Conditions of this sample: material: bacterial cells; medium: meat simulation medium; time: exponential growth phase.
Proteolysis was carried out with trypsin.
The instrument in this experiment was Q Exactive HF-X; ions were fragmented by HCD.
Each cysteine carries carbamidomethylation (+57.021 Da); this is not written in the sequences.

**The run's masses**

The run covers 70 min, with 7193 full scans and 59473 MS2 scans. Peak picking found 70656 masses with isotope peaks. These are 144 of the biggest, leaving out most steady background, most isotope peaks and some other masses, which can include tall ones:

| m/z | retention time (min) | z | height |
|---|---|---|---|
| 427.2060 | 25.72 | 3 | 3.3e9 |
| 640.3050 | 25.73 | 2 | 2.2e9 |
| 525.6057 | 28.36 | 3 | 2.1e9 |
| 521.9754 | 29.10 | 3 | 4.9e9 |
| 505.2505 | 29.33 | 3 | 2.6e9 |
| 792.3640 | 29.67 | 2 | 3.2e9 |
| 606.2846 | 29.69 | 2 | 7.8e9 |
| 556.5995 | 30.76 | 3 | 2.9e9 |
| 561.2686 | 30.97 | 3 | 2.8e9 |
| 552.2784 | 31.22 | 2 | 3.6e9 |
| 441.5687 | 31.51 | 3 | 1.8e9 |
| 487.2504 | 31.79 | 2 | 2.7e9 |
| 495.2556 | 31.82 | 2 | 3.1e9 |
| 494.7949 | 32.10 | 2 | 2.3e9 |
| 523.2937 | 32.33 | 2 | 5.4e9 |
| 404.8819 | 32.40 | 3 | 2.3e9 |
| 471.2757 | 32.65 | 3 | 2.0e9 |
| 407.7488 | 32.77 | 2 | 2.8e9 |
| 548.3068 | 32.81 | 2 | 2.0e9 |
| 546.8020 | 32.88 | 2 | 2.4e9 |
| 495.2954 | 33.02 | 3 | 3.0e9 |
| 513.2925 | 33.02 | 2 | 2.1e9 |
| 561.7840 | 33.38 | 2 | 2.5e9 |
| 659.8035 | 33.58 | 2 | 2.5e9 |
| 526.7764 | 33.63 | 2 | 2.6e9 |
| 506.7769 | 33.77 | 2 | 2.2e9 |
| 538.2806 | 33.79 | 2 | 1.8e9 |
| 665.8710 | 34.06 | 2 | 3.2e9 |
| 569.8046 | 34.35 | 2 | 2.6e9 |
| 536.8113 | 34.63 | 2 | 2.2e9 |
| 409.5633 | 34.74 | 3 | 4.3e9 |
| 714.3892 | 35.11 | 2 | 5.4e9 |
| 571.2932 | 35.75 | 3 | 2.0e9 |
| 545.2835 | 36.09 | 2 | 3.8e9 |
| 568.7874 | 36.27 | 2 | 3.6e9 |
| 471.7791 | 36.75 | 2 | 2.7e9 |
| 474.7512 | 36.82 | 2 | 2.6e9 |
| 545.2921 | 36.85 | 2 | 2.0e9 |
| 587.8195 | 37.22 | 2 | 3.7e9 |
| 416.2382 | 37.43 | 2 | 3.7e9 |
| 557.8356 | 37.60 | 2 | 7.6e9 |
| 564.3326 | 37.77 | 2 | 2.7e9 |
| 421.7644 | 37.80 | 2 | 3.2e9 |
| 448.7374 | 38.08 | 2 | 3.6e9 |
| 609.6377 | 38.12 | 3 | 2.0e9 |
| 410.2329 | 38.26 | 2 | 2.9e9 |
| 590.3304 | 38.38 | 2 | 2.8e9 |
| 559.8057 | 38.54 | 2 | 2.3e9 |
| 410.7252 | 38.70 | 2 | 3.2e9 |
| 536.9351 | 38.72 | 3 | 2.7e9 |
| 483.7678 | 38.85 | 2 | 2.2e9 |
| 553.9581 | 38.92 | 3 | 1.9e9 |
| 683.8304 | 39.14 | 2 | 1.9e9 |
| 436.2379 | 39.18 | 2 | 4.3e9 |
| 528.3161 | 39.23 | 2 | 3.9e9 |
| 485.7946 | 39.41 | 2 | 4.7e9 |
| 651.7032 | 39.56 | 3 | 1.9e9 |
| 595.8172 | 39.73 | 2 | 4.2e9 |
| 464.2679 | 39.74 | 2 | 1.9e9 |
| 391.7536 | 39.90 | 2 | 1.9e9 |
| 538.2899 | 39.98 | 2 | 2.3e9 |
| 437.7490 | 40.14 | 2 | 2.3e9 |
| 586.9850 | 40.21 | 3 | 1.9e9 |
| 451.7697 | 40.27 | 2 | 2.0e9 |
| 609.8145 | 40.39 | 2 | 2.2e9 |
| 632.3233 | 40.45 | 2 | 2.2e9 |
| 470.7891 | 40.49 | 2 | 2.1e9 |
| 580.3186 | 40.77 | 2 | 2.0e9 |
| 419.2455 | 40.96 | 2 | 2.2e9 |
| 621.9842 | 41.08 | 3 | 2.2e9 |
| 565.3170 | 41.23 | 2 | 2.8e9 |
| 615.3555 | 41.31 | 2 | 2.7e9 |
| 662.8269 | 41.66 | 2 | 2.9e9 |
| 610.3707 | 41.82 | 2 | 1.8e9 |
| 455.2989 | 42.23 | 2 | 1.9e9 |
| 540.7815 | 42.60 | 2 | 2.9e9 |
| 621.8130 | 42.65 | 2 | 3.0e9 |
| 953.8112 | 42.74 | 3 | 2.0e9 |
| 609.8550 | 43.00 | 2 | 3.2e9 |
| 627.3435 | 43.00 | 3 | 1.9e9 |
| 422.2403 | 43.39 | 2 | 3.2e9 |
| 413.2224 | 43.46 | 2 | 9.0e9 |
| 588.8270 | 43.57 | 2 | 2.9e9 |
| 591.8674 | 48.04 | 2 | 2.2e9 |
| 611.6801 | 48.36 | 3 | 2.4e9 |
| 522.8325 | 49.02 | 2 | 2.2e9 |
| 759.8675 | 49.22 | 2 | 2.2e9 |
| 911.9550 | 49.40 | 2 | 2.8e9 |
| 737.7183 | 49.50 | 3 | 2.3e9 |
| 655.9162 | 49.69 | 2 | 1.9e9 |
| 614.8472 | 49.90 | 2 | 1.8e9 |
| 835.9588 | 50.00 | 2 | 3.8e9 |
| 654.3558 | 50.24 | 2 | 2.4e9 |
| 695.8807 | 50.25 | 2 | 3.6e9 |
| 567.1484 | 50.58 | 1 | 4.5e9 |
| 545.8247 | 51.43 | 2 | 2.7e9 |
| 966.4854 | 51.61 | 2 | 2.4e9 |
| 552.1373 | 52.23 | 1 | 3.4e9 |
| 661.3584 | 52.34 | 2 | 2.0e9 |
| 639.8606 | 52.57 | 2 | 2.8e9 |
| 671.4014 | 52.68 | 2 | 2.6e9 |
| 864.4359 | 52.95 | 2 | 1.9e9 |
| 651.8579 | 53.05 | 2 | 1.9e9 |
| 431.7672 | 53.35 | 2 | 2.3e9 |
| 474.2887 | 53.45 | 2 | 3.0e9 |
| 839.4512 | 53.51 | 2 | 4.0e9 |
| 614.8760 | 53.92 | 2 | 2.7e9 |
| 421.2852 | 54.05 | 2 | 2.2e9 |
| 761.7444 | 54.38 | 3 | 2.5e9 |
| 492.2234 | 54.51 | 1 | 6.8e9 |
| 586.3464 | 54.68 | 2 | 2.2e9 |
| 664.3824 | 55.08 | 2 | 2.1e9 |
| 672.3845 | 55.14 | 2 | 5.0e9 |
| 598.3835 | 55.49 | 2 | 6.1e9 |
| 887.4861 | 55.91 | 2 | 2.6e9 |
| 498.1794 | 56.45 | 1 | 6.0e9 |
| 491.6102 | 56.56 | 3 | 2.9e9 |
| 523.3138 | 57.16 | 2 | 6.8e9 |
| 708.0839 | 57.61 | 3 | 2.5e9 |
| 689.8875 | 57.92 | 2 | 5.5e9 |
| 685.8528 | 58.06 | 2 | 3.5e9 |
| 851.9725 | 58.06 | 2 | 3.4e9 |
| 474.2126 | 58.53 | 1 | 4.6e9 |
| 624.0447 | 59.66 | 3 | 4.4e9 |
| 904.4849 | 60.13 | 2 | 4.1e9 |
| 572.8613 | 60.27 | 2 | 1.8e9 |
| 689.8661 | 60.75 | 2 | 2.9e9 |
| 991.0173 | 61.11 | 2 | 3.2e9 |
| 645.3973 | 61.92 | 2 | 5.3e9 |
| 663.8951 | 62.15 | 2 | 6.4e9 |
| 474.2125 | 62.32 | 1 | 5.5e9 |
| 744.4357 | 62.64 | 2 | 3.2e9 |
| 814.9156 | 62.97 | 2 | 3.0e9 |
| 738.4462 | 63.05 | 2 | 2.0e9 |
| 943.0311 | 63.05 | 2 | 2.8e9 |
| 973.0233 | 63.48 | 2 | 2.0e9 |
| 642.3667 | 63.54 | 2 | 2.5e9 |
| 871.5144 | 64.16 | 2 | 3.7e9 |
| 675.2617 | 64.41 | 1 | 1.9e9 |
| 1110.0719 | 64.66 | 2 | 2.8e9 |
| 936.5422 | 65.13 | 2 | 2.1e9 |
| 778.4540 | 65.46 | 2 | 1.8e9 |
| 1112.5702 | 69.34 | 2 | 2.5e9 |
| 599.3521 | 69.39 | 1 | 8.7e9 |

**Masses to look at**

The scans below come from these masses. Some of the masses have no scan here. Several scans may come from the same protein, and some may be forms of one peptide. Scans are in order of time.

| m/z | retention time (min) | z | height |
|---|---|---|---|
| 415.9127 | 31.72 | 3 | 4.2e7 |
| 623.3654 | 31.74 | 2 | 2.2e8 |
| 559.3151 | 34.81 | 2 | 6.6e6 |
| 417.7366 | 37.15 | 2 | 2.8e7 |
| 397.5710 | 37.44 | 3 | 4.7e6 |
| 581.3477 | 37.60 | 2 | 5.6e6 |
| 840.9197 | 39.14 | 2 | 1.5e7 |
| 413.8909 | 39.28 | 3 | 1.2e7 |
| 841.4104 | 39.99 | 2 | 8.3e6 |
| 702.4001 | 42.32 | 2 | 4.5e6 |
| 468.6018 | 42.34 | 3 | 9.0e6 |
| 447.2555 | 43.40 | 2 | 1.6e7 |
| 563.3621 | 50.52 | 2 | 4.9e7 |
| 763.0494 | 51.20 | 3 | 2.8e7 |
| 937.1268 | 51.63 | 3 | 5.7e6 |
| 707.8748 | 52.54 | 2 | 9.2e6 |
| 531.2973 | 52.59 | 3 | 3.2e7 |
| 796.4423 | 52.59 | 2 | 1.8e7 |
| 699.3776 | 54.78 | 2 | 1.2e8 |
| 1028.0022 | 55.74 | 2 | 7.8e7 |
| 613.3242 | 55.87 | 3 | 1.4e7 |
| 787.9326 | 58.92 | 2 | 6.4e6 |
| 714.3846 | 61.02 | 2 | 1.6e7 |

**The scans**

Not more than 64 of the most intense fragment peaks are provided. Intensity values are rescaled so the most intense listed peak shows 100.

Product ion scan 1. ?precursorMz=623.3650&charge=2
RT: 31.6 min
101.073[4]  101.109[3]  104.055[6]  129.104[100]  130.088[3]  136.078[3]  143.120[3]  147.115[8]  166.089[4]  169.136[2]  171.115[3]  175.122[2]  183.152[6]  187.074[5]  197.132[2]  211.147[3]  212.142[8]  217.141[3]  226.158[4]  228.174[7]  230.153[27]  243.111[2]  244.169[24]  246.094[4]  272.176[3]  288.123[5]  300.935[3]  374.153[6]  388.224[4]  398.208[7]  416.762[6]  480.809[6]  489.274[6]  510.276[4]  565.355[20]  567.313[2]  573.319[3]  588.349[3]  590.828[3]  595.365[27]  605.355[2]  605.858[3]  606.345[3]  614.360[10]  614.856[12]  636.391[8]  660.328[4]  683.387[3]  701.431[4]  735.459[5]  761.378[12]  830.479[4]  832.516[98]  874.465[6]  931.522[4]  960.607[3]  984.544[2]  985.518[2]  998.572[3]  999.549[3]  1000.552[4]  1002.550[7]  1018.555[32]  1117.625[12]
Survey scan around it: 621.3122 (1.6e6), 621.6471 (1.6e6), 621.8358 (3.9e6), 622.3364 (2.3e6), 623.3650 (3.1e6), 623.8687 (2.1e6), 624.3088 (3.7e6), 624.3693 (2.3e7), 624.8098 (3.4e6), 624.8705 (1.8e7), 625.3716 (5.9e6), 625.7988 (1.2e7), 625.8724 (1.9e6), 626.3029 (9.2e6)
Rank 1: KVSTELVTGSPK - 0.99
Annotation: 101.109 [a1] | 129.104 [y1-H2O] | 130.088 [y1-NH3] | 147.115 [y1] | 211.147 [b2-NH3] | 226.158 [y2-H2O] | 228.174 [b2] | 244.169 [y2] | 388.224 [y4] | 489.274 [y5] | 588.349 [y6] | 614.360 [precursor-H2O++] | 614.856 [precursor-NH3++] | 701.431 [y7] | 830.479 [y8] | 931.522 [y9] | 984.544 [b10-H2O] | 1000.552 [y10-H2O] | 1018.555 [y10] | 1117.625 [y11]
Probably co-isolated: MNQITTDAEPK/2 at m/z 624.31, with 246.094 [b2] | 374.153 [b3] | 660.328 [y6] | 761.378 [y7] | 874.465 [y8]

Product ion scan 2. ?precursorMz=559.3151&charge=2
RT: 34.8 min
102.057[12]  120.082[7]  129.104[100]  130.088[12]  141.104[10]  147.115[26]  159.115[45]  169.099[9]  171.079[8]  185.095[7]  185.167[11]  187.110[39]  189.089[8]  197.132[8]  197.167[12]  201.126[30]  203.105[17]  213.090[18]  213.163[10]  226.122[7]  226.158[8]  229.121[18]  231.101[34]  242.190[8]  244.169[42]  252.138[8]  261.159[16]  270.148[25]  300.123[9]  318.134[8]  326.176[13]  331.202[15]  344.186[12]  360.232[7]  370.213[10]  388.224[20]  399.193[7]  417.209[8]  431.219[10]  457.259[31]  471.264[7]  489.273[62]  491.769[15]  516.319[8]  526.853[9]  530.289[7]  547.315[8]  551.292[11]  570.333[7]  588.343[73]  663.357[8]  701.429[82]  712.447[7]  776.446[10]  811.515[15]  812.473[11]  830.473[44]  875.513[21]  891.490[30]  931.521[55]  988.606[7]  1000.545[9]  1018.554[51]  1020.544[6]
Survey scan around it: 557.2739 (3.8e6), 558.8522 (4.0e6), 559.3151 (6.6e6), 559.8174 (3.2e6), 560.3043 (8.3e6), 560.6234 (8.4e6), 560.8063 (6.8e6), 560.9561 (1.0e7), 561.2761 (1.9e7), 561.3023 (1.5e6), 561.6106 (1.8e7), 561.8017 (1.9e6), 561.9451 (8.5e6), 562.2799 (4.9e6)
Relative to scan 1, this peptide measures about 128.10 Da lighter. The peaks in common include that scan's y2, y4, y5, y6, y7, y8, y9 and y10.
Rank 1: VSTELVTGSPK - 0.99
Annotation: 102.057 [immonium E] | 129.104 [y1-H2O] | 130.088 [y1-NH3] | 147.115 [y1] | 159.115 [a2] | 169.099 [b2-H2O] | 171.079 [internal ST-H2O] | 185.095 [internal SP] | 185.167 [internal LV-CO] | 187.110 [b2] | 189.089 [internal ST] | 201.126 [internal VT] | 203.105 [internal TE-CO] | 213.090 [internal TE-H2O] | 213.163 [internal LV] | 226.158 [y2-H2O] | 231.101 [internal TE] | 244.169 [y2] | 270.148 [b3-H2O] | 300.123 [internal STE-H2O] | 318.134 [internal STE] | 326.176 [internal TEL-H2O] | 331.202 [y3] | 344.186 [internal TEL] | 370.213 [y4-H2O] | 388.224 [y4] | 399.193 [b4-H2O] | 431.219 [internal STEL] | 457.259 [y9-H2O++] | 471.264 [y5-H2O] | 489.273 [y5] | 530.289 [b5] | 570.333 [y6-H2O] | 588.343 [y6] | 701.429 [y7] | 830.473 [y8] | 931.521 [y9] | 1000.545 [y10-H2O] | 1018.554 [y10]

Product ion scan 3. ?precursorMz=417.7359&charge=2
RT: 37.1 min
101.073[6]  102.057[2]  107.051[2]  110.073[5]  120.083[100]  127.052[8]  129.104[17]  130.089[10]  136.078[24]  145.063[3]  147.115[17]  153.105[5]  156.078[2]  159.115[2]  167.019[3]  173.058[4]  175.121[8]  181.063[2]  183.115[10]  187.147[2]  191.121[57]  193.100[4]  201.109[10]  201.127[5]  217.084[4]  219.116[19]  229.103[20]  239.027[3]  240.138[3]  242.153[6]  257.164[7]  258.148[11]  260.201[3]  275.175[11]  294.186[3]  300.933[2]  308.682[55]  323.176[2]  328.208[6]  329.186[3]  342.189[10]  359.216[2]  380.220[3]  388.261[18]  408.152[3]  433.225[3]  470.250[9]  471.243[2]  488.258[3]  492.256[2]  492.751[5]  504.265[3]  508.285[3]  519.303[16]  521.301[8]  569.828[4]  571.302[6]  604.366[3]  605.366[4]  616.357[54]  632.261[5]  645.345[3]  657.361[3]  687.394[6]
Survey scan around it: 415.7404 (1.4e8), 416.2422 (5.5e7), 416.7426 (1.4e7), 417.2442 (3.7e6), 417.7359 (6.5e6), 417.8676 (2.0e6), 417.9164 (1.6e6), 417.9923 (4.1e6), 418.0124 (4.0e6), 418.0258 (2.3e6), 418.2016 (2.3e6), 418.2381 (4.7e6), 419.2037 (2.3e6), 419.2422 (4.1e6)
Rank 1: FAPMIQK - 0.99
Annotation: 101.073 [immonium Q] | 120.083 [immonium F] | 129.104 [y1-H2O] | 130.089 [y1-NH3] | 147.115 [y1] | 191.121 [a2] | 201.109 [internal PM-CO] | 219.116 [b2] | 229.103 [internal PM] | 242.153 [internal IQ] | 257.164 [y2-H2O] | 258.148 [y2-NH3] | 275.175 [y2] | 308.682 [y5++] | 342.189 [internal PMI] | 388.261 [y3] | 470.250 [internal PMIQ] | 519.303 [y4] | 616.357 [y5] | 687.394 [y6]

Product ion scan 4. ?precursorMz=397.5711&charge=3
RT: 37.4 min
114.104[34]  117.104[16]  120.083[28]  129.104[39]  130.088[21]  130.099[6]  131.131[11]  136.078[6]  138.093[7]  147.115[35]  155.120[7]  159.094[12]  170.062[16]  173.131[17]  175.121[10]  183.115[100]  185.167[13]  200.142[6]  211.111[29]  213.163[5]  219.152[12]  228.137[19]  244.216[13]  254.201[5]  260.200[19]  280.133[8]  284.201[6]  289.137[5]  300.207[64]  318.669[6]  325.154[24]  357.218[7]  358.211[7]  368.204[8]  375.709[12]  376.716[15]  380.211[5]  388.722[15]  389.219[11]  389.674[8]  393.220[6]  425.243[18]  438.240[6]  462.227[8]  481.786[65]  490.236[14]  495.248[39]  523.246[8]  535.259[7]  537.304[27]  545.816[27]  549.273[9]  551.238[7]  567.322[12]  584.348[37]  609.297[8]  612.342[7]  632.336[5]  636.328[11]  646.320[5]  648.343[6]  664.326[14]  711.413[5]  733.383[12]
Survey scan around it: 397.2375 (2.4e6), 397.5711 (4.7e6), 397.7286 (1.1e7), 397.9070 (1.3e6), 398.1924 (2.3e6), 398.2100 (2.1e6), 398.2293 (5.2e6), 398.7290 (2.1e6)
Rank 1: VQLVTGFNRR with an M+1 precursor - 0.99
Annotation: 120.083 [immonium F] | 175.121 [y1] | 200.142 [a2] | 211.111 [b2-NH3] | 228.137 [b2] | 375.709 [y6++] | 425.243 [y7++] | 481.786 [y8++] | 537.304 [y9-NH3++] | 545.816 [y9++] | 632.336 [y5-NH3] | 733.383 [y6-NH3]

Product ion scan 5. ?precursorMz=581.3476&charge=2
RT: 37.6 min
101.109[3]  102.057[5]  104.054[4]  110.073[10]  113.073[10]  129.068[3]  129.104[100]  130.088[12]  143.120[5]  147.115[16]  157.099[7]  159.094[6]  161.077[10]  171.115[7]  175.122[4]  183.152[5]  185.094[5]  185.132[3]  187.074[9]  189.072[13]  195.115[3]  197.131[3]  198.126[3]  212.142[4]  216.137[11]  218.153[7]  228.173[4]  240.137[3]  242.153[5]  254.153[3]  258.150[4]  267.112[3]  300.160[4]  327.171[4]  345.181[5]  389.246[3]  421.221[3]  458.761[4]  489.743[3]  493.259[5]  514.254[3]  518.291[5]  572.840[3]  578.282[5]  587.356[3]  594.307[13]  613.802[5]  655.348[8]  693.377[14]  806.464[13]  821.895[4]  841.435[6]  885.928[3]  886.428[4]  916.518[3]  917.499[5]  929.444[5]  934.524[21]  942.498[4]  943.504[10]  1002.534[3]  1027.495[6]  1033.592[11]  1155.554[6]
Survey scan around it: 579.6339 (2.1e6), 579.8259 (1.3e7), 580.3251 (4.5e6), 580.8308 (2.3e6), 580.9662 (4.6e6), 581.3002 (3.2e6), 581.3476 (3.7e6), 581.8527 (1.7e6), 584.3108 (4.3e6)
Rank 1: KVQLVTGFNR - 0.99
Annotation: 101.109 [a1] | 175.122 [y1] | 228.173 [b2] | 458.761 [y8-H2O++] | 493.259 [y4] | 572.840 [precursor-NH3++] | 594.307 [y5] | 693.377 [y6] | 806.464 [y7] | 916.518 [y8-H2O] | 917.499 [y8-NH3] | 934.524 [y8] | 1033.592 [y9]

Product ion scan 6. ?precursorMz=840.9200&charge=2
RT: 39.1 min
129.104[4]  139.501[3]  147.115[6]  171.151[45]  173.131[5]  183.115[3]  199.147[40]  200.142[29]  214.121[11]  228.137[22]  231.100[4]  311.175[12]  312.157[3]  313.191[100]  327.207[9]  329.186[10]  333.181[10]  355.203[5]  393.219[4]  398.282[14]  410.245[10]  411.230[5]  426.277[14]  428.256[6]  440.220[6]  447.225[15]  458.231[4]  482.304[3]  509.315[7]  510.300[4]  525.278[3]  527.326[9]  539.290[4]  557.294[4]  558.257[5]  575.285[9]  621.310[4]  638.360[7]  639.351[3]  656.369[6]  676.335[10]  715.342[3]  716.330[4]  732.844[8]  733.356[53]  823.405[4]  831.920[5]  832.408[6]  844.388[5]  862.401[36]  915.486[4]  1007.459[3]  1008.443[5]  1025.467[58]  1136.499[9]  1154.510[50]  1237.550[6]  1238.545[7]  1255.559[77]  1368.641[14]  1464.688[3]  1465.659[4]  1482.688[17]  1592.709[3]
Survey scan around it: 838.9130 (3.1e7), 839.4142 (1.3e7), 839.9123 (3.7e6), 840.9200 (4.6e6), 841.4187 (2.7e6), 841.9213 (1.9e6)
Rank 1: VVNLTEYEGTQNGEK - 0.99
Annotation: 129.104 [y1-H2O] | 147.115 [y1] | 171.151 [a2] | 199.147 [b2] | 200.142 [internal NL-CO] | 214.121 [internal VN] | 228.137 [internal NL] | 231.100 [internal TE] | 311.175 [internal NLT-H2O] | 313.191 [b3] | 327.207 [internal VNL] | 329.186 [internal NLT] | 333.181 [y3] | 398.282 [a4] | 426.277 [b4] | 428.256 [internal VNLT] | 447.225 [y4] | 458.231 [internal NLTE] | 509.315 [b5-H2O] | 510.300 [b5-NH3] | 527.326 [b5] | 558.257 [y5-NH3] | 575.285 [y5] | 638.360 [b6-H2O] | 656.369 [b6] | 676.335 [y6] | 715.342 [y7-H2O] | 716.330 [y7-NH3] | 732.844 [y13-H2O++] | 733.356 [y7] | 831.920 [precursor-H2O++] | 832.408 [precursor-NH3++] | 844.388 [y8-H2O] | 862.401 [y8] | 1007.459 [y9-H2O] | 1008.443 [y9-NH3] | 1025.467 [y9] | 1136.499 [y10-H2O] | 1154.510 [y10] | 1237.550 [y11-H2O] | 1238.545 [y11-H2O isotope] | 1255.559 [y11] | 1368.641 [y12] | 1464.688 [y13-H2O] | 1465.659 [y13-NH3] | 1482.688 [y13]

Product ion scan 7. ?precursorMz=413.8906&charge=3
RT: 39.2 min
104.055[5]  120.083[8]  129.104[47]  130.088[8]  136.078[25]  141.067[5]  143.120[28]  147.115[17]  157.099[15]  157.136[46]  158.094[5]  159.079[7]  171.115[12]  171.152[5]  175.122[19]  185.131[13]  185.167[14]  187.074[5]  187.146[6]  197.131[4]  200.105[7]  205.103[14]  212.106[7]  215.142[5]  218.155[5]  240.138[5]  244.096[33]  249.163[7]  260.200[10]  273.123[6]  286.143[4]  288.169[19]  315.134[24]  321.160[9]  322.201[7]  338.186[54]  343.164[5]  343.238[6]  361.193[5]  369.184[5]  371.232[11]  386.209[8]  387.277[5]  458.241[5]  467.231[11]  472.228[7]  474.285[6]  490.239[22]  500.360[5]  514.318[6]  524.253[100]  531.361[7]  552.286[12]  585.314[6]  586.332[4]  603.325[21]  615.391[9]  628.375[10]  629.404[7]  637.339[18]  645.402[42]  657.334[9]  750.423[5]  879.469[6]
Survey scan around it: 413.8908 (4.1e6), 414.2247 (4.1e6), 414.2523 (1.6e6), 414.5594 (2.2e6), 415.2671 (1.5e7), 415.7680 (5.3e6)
Rank 1: TMKEILGEYR - 0.99
Annotation: 104.055 [immonium M] | 136.078 [immonium Y] | 158.094 [y1-NH3] | 175.122 [y1] | 205.103 [a2] | 321.160 [y2-NH3] | 338.186 [y2] | 361.193 [b3] | 371.232 [internal KEI] | 467.231 [y3] | 472.228 [b4-H2O] | 490.239 [b4] | 524.253 [y4] | 585.314 [b5-H2O] | 603.325 [b5] | 637.339 [y5] | 750.423 [y6] | 879.469 [y7]

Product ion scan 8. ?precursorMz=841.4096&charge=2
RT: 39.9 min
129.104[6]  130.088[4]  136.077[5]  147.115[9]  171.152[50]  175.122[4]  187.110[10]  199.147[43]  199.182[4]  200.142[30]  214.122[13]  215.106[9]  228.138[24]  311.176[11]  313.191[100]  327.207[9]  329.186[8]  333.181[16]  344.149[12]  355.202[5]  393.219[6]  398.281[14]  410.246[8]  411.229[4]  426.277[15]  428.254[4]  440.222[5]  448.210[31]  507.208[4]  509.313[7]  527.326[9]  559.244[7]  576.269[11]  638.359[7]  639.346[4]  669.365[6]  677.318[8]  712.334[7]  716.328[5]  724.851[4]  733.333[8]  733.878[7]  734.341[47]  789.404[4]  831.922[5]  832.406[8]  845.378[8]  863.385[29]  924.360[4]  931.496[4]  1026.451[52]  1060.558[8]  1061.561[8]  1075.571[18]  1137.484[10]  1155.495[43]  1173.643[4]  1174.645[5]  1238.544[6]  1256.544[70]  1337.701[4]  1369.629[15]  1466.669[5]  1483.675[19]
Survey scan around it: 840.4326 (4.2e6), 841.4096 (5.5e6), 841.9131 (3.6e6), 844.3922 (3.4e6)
Against scan 6, this peptide measures about 0.98 Da heavier. Recurring here: scan 6's b2, b3, b4, b5, y1 and y3. Moved by the same mass: that scan's y4 to 448.210, y5 to 576.269, y6 to 677.318, y7 to 734.341, y8 to 863.385.
Rank 1: VVNLTEYEGTQN(deam)GEK - 0.99
Annotation: 129.104 [y1-H2O] | 130.088 [y1-NH3] | 136.077 [immonium Y] | 147.115 [y1] | 171.152 [a2] | 199.147 [b2] | 200.142 [internal NL-CO] | 214.122 [internal VN] | 228.138 [internal NL] | 311.176 [internal NLT-H2O] | 313.191 [b3] | 327.207 [internal VNL] | 329.186 [internal NLT] | 333.181 [y3] | 398.281 [a4] | 426.277 [b4] | 428.254 [internal VNLT] | 448.210 [y4] | 509.313 [b5-H2O] | 527.326 [b5] | 559.244 [y5-NH3] | 576.269 [y5] | 638.359 [b6-H2O] | 639.346 [b6-NH3] | 677.318 [y6] | 716.328 [y7-H2O] | 733.333 [y13-H2O++] | 734.341 [y7] | 832.406 [precursor-H2O++] | 845.378 [y8-H2O] | 863.385 [y8] | 1026.451 [y9] | 1137.484 [y10-H2O] | 1155.495 [y10] | 1238.544 [y11-H2O] | 1256.544 [y11] | 1369.629 [y12] | 1483.675 [y13]

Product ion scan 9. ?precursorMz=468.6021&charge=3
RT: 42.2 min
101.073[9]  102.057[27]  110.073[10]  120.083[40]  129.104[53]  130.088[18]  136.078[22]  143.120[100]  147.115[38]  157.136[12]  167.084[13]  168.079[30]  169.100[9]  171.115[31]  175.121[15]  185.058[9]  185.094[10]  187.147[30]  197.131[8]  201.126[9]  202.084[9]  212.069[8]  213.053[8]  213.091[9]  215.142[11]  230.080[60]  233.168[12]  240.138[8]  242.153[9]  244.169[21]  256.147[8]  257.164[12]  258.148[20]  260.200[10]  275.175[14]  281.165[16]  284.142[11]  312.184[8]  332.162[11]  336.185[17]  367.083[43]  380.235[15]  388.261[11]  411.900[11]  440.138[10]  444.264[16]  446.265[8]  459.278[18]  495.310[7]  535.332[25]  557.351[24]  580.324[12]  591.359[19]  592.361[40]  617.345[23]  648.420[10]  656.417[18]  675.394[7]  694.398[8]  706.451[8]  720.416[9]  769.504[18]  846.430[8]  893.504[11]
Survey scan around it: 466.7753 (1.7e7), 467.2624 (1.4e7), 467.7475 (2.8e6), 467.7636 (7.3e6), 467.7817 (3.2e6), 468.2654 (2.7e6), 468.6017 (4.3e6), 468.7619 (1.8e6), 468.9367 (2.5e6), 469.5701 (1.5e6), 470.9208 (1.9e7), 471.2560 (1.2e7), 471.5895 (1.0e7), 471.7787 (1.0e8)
Rank 1: AVPDKNMLFIQK - 0.99
Annotation: 101.073 [immonium Q] | 120.083 [immonium F] | 129.104 [y1-H2O] | 130.088 [y1-NH3] | 143.120 [a2] | 147.115 [y1] | 171.115 [b2] | 257.164 [y2-H2O] | 258.148 [y2-NH3] | 275.175 [y2] | 388.261 [y3] | 411.900 [y10+++] | 535.332 [y4] | 617.345 [y10++] | 648.420 [y5] | 893.504 [y7]

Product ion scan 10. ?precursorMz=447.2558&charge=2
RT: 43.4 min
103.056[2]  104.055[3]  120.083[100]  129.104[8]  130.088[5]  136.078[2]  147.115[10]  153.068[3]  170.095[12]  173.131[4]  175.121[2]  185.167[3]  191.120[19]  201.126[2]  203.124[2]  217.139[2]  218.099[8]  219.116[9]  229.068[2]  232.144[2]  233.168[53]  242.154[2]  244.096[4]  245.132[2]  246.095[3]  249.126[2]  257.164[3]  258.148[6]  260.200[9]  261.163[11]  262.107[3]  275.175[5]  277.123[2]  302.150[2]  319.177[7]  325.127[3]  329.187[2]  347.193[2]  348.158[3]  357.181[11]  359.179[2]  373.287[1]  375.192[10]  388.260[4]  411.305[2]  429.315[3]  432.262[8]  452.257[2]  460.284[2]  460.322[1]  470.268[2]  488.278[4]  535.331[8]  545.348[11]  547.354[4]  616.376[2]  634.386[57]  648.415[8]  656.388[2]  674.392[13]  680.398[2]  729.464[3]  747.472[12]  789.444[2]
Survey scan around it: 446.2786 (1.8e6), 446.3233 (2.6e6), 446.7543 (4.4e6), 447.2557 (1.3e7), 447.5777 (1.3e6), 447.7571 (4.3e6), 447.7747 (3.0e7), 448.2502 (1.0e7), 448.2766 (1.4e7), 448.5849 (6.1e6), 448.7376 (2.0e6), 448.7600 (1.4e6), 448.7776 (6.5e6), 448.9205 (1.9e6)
Against scan 9, the neutral mass is about 510.29 Da lighter. Recurring here: that scan's y1, y2, y3, y4 and y5.
Rank 1: NMLFIQK - 0.99
Annotation: 104.055 [immonium M] | 120.083 [immonium F] | 129.104 [y1-H2O] | 130.088 [y1-NH3] | 147.115 [y1] | 218.099 [a2] | 229.068 [b2-NH3] | 246.095 [b2] | 257.164 [y2-H2O] | 258.148 [y2-NH3] | 275.175 [y2] | 359.179 [b3] | 388.260 [y3] | 535.331 [y4] | 648.415 [y5]
Probably co-isolated: FLSSSLIK/2 at m/z 447.77, with 260.200 [y2] | 261.163 [b2] | 373.287 [y3] | 460.322 [y4] | 547.354 [y5] | 634.386 [y6] | 747.472 [y7]

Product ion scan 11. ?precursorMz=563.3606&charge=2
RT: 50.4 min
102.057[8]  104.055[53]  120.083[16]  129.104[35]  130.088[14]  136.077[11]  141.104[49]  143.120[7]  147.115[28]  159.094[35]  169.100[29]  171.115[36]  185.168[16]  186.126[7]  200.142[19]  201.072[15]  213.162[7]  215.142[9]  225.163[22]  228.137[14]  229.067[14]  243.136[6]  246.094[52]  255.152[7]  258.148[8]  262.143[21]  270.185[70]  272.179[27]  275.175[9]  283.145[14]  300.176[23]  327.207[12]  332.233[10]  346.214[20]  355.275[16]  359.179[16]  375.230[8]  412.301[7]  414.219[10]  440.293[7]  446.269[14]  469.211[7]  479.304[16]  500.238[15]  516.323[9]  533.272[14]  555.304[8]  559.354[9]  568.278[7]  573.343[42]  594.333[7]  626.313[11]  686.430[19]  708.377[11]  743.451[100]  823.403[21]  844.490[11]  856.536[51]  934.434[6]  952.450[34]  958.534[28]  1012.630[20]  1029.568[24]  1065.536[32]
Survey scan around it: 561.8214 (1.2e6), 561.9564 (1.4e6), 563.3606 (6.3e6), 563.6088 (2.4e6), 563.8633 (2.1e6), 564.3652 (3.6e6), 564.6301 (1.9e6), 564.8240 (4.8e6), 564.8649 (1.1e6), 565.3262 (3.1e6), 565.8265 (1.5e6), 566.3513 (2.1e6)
Rank 1: IGVIGLGGIAQK - 0.99
Annotation: 129.104 [y1-H2O] | 130.088 [y1-NH3] | 143.120 [a2] | 147.115 [y1] | 171.115 [b2] | 228.137 [internal GLG] | 258.148 [y2-NH3] | 270.185 [b3] | 275.175 [y2] | 327.207 [internal GVIG] | 346.214 [y3] | 412.301 [a5] | 440.293 [b5] | 516.323 [y5] | 573.343 [y6] | 686.430 [y7] | 743.451 [y8] | 856.536 [y9] | 1012.630 [y11]

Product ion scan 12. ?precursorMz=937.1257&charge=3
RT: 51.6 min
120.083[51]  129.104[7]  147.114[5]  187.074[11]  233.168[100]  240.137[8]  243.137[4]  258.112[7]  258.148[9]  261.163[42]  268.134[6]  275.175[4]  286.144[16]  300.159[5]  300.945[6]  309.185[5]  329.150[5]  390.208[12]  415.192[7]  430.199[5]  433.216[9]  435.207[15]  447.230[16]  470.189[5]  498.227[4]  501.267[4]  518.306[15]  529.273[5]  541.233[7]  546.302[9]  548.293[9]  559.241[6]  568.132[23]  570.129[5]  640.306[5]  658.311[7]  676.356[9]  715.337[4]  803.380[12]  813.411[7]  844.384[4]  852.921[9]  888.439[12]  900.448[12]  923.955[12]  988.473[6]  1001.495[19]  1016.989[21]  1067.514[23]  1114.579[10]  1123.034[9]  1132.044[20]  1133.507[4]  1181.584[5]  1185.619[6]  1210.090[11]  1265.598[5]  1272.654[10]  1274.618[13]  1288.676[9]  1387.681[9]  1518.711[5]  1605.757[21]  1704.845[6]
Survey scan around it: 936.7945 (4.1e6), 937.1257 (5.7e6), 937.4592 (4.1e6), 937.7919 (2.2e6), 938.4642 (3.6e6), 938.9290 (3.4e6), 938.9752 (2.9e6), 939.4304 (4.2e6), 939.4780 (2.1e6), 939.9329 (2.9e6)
Rank 1: FIEGVETGEAAVSMDSALTSHQLCQK with an M+1 precursor - 0.99
Annotation: 120.083 [immonium F] | 129.104 [y1-H2O] | 147.114 [y1] | 187.074 [internal EG] | 233.168 [a2] | 243.137 [internal IE] | 258.112 [internal GEA] | 258.148 [y2-NH3] | 261.163 [b2] | 268.134 [internal EGV-H2O] | 275.175 [y2] | 286.144 [internal EGV] | 300.159 [internal IEG] | 329.150 [internal GEAA] | 390.208 [b3] | 435.207 [y3] | 447.230 [b4] | 518.306 [a5] | 546.302 [b5] | 548.293 [y4] | 676.356 [y5] | 803.380 [y14++] | 813.411 [y6] | 852.921 [y15++] | 888.439 [y16++] | 900.448 [y7] | 923.955 [y17++] | 988.473 [y18++] | 1001.495 [y8] | 1016.989 [y19++] | 1067.514 [y20++] | 1114.579 [y9] | 1123.034 [y21-H2O++] | 1132.044 [y21++] | 1185.619 [y10] | 1210.090 [y23++] | 1265.598 [y24-H2O++] | 1272.654 [y11] | 1387.681 [y12] | 1518.711 [y13] | 1605.757 [y14]

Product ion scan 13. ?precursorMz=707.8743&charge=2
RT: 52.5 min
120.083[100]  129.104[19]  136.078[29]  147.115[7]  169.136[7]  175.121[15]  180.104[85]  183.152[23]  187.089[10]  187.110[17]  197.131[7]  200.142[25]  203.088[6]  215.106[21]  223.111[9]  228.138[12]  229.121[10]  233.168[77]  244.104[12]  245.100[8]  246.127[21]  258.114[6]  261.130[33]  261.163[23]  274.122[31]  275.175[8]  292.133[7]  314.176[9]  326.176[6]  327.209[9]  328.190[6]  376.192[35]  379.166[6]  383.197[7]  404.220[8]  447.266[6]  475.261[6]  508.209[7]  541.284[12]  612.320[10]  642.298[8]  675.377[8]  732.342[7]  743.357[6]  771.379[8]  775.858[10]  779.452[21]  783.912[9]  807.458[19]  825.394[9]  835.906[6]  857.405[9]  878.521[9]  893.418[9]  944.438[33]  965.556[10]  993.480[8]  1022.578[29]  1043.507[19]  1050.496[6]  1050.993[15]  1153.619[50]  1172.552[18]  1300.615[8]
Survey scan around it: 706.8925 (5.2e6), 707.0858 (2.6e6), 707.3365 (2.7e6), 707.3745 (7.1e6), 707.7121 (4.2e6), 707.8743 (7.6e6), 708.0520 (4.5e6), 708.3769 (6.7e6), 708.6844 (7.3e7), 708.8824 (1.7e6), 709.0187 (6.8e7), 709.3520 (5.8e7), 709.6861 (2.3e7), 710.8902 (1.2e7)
Rank 1: LM(ox)MGSVSQYIIR with an M+1 precursor - 0.99
Annotation: 136.078 [immonium Y] | 175.121 [y1] | 197.131 [b2-CH4SO] | 261.130 [b2] | 379.166 [internal SQY] | 675.377 [precursor-CH4SO++] | 779.452 [y6] | 878.521 [y7] | 965.556 [y8] | 1022.578 [y9] | 1153.619 [y10]

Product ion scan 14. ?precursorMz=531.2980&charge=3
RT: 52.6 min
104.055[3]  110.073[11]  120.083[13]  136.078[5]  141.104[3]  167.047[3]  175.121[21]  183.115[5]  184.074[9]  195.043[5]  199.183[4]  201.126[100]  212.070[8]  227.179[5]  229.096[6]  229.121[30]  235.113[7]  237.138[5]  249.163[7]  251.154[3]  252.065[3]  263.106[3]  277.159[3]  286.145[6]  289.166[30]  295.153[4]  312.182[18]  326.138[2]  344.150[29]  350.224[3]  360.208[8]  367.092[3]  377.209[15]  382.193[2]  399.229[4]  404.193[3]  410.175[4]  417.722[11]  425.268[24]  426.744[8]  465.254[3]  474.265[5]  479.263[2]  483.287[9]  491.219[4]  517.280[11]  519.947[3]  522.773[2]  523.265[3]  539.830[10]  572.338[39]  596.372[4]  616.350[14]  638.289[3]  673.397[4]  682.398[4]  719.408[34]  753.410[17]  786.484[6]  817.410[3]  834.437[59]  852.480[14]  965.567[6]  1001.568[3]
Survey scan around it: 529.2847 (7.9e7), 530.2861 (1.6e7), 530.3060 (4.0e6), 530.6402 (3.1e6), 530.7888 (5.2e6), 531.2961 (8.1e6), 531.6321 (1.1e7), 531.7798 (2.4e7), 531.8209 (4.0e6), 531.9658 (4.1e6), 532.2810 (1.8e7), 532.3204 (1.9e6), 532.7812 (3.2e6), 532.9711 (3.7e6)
Rank 1: NNGDLLIVHVIDNR - 0.99
Annotation: 110.073 [immonium H] | 175.121 [y1] | 212.070 [b2-NH3] | 229.096 [b2] | 286.145 [internal GDL] | 289.166 [y2] | 350.224 [internal IVH] | 377.209 [y6++] | 399.229 [internal GDLL] | 404.193 [y3] | 426.744 [y7++] | 465.254 [internal HVID] | 483.287 [y8++] | 517.280 [y4] | 539.830 [y9++] | 596.372 [y10++] | 616.350 [y5] | 673.397 [y12-H2O++] | 682.398 [y12++] | 753.410 [y6] | 852.480 [y7] | 965.567 [y8]
Probably co-isolated: DLDFFIHR/2 at m/z 531.78, with 229.121 [b2] | 312.182 [y2] | 344.150 [b3] | 425.268 [y3] | 491.219 [b4] | 572.338 [y4] | 638.289 [b5] | 719.408 [y5] | 834.437 [y6]

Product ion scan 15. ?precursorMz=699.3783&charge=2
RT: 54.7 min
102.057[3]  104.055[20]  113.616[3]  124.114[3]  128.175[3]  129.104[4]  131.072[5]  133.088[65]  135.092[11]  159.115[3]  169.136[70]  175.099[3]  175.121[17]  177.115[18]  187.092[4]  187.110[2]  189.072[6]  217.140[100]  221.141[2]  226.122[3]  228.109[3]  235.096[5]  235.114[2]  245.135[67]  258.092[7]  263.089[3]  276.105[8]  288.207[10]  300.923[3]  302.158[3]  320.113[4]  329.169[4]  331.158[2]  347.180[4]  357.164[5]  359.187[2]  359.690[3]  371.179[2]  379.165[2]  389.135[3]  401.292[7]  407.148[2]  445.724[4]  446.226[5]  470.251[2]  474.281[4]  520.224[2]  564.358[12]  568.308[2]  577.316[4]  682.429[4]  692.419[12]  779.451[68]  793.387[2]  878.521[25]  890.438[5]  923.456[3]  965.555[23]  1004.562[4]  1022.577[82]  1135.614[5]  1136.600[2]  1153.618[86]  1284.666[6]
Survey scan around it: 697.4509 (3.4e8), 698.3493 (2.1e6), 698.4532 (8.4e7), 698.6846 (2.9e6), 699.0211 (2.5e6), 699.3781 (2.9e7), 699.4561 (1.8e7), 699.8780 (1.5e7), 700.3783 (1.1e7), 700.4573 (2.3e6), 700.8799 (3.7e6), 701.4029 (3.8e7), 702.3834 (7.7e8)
Rank 1: LMMGSVSQYIIR - 0.99
Annotation: 104.055 [immonium M] | 159.115 [internal SV-CO] | 175.121 [y1] | 187.110 [internal SV] | 189.072 [internal MG] | 217.140 [a2] | 235.096 [internal MM-CO] | 245.135 [b2] | 258.092 [internal MGS-H2O] | 263.089 [internal MM] | 276.105 [internal MGS] | 288.207 [y2] | 320.113 [internal MMG] | 379.165 [internal SQY] | 401.292 [y3] | 407.148 [internal MMGS] | 564.358 [y4] | 568.308 [y10-H2O++] | 577.316 [y10++] | 692.419 [y5] | 779.451 [y6] | 878.521 [y7] | 965.555 [y8] | 1004.562 [y9-H2O] | 1022.577 [y9] | 1135.614 [y10-H2O] | 1136.600 [y10-NH3] | 1153.618 [y10] | 1284.666 [y11]

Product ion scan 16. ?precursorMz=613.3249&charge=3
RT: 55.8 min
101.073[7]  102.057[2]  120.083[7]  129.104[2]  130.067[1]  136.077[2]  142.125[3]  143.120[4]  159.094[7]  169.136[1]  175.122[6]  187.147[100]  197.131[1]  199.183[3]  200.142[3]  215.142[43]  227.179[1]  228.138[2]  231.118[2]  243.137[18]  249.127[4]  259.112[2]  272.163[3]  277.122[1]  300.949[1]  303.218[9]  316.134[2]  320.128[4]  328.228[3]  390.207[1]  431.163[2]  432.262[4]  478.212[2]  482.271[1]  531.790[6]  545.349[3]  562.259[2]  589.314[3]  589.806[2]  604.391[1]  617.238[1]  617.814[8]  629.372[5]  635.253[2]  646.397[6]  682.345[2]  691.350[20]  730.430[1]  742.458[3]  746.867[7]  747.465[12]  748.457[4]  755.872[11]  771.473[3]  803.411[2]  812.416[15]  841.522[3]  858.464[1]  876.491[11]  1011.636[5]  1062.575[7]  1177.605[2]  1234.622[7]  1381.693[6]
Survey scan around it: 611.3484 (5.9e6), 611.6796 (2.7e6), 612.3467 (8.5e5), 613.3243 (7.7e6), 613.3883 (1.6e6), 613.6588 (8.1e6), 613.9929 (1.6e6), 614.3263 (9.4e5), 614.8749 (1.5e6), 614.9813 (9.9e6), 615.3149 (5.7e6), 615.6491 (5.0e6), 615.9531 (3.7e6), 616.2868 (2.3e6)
Rank 1: TIIEFGDWETTLEKR - 0.99
Annotation: 102.057 [immonium E] | 120.083 [immonium F] | 159.094 [immonium W] | 175.122 [y1] | 187.147 [a2] | 197.131 [b2-H2O] | 199.183 [internal II-CO] | 215.142 [b2] | 227.179 [internal II] | 243.137 [internal IE] | 249.127 [internal EF-CO] | 259.112 [internal EF-H2O] | 277.122 [internal EF] | 303.218 [y2] | 316.134 [internal WE] | 320.128 [internal FGD] | 328.228 [b3] | 390.207 [internal IEF] | 431.163 [internal DWE] | 432.262 [y3] | 531.790 [y8++] | 545.349 [y4] | 617.814 [y10++] | 629.372 [y5-NH3] | 646.397 [y5] | 682.345 [y11-H2O++] | 691.350 [y11++] | 746.867 [y12-H2O++] | 755.872 [y12++] | 803.411 [y13-H2O++] | 812.416 [y13++] | 876.491 [y7] | 1062.575 [y8] | 1177.605 [y9] | 1234.622 [y10] | 1381.693 [y11]

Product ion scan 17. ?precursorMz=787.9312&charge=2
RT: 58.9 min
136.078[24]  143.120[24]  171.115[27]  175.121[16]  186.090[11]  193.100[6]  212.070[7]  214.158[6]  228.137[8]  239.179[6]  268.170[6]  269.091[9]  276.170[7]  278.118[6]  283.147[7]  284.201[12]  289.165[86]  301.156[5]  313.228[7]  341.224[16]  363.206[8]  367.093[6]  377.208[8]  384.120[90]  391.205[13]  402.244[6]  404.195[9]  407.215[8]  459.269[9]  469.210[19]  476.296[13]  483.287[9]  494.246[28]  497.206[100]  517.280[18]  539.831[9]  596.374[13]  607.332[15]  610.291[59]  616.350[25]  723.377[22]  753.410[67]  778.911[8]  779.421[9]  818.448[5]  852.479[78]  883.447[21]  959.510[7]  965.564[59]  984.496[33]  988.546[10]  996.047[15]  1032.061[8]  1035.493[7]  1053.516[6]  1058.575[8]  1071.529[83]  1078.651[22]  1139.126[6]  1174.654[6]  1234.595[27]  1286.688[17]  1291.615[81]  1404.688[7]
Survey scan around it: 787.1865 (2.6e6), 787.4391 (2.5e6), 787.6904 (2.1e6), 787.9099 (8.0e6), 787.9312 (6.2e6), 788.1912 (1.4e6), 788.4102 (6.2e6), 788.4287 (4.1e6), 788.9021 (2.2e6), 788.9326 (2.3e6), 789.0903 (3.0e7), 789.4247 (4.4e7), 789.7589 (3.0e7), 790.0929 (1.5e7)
Rank 1: N(-nh3)NGDLLIVHVIDNR - 0.35; else NN(-nh3)GDLLIVHVIDNR - 0.35
Localization is not certain.
Annotation (best match): 175.121 [y1] | 212.070 [b2] | 269.091 [b3] | 289.165 [y2] | 367.093 [b4-NH3] | 384.120 [b4] | 404.195 [y3] | 469.210 [a5] | 483.287 [y8++] | 497.206 [b5] | 517.280 [y4] | 539.831 [y9++] | 596.374 [y10++] | 610.291 [b6] | 616.350 [y5] | 723.377 [b7] | 753.410 [y6] | 779.421 [precursor-NH3++] | 852.479 [y7] | 959.510 [b9] | 965.564 [y8] | 1058.575 [b10] | 1078.651 [y9] | 1286.688 [b12]

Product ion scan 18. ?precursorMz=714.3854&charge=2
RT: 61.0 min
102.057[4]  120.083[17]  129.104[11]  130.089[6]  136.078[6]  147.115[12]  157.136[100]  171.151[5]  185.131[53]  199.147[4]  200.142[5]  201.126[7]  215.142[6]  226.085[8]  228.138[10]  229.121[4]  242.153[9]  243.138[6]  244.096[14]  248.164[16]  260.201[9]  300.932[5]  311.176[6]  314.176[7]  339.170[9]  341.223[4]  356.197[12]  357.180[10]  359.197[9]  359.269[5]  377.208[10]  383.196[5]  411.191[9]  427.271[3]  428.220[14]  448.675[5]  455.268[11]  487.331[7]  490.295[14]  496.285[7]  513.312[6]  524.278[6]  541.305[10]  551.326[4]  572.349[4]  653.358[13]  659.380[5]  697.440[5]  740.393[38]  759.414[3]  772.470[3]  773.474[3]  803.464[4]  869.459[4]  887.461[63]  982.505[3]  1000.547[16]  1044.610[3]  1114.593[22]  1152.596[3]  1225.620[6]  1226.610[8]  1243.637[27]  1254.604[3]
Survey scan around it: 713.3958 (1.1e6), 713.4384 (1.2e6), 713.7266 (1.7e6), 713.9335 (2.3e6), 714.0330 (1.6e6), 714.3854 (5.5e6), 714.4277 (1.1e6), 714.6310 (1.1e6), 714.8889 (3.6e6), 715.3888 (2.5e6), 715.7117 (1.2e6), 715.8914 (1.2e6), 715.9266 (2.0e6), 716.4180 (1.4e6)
Rank 1: ENLALTYYLEAK - 0.85
Annotation: 102.057 [a1] | 129.104 [y1-H2O] | 130.089 [y1-NH3] | 136.078 [immonium Y] | 147.115 [y1] | 200.142 [y2-H2O] | 201.126 [y2-NH3] | 226.085 [b2-H2O] | 244.096 [b2] | 314.176 [internal LEA] | 339.170 [b3-H2O] | 357.180 [b3] | 411.191 [b4-NH3] | 428.220 [b4] | 513.312 [a5] | 524.278 [b5-NH3] | 541.305 [b5] | 869.459 [y7-H2O] | 887.461 [y7] | 1000.547 [y8]

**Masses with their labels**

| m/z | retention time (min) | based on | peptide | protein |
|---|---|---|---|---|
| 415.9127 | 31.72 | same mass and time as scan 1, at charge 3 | KVSTELVTGSPK | Universal stress protein (A0A2R7ZZ80) |
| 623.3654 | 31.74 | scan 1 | KVSTELVTGSPK | Universal stress protein (A0A2R7ZZ80) |
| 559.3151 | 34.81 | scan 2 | VSTELVTGSPK | Universal stress protein (A0A2R7ZZ80) |
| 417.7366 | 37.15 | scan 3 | FAPMIQK | Oxidoreductase (A0A7Z8CYG9) |
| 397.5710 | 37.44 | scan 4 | VQLVTGFNRR with an M+1 precursor | Oxidoreductase (A0A7Z8CYG9) |
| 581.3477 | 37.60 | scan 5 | KVQLVTGFNR | Oxidoreductase (A0A7Z8CYG9) |
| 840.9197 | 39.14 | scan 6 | VVNLTEYEGTQNGEK | Oxidoreductase (A0A7Z8CYG9) |
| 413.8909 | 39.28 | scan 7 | TMKEILGEYR | Universal stress protein (A0A2R7ZZ80) |
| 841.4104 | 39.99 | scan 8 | VVNLTEYEGTQN(deam)GEK | Oxidoreductase (A0A7Z8CYG9) |
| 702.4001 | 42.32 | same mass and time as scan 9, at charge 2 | AVPDKNMLFIQK | Oxidoreductase (A0A7Z8CYG9) |
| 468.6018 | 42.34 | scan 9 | AVPDKNMLFIQK | Oxidoreductase (A0A7Z8CYG9) |
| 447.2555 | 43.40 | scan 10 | NMLFIQK | Oxidoreductase (A0A7Z8CYG9) |
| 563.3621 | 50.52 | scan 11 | IGVIGLGGIAQK | Oxidoreductase (A0A7Z8CYG9) |
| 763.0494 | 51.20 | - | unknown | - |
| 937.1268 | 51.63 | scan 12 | FIEGVETGEAAVSMDSALTSHQLCQK with an M+1 precursor | Oxidoreductase (A0A7Z8CYG9) |
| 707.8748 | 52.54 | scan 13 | LM(ox)MGSVSQYIIR with an M+1 precursor | Universal stress protein (A0A2R7ZZ80) |
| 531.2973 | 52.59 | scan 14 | NNGDLLIVHVIDNR | Universal stress protein (A0A2R7ZZ80) |
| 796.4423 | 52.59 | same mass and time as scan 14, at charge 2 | NNGDLLIVHVIDNR | Universal stress protein (A0A2R7ZZ80) |
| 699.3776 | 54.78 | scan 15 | LMMGSVSQYIIR | Universal stress protein (A0A2R7ZZ80) |
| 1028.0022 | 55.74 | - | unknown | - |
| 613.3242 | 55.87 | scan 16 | TIIEFGDWETTLEKR | Oxidoreductase (A0A7Z8CYG9) |
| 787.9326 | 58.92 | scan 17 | N(-nh3)NGDLLIVHVIDNR (only a guess) | Universal stress protein (A0A2R7ZZ80), if the peptide is right |
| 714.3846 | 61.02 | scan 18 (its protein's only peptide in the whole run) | ENLALTYYLEAK | metE (rests on one peptide) |

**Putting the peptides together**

- Scans 1, 2, 7, 13, 14 and 15: 5 peptides of Universal stress protein (MX635_07415, A0A2R7ZZ80). These scans cover residues 45-58, 78-87, 97-108 and 137-148 of its 164 residues. Scan 17 may belong here too.
- Scans 3, 4, 5, 6, 8, 9, 10, 11, 12 and 16: 9 peptides of Oxidoreductase (CKN69_06945, A0A7Z8CYG9). These scans cover residues 4-15, 114-131, 134-145, 232-261 and 270-295 of its 305 residues.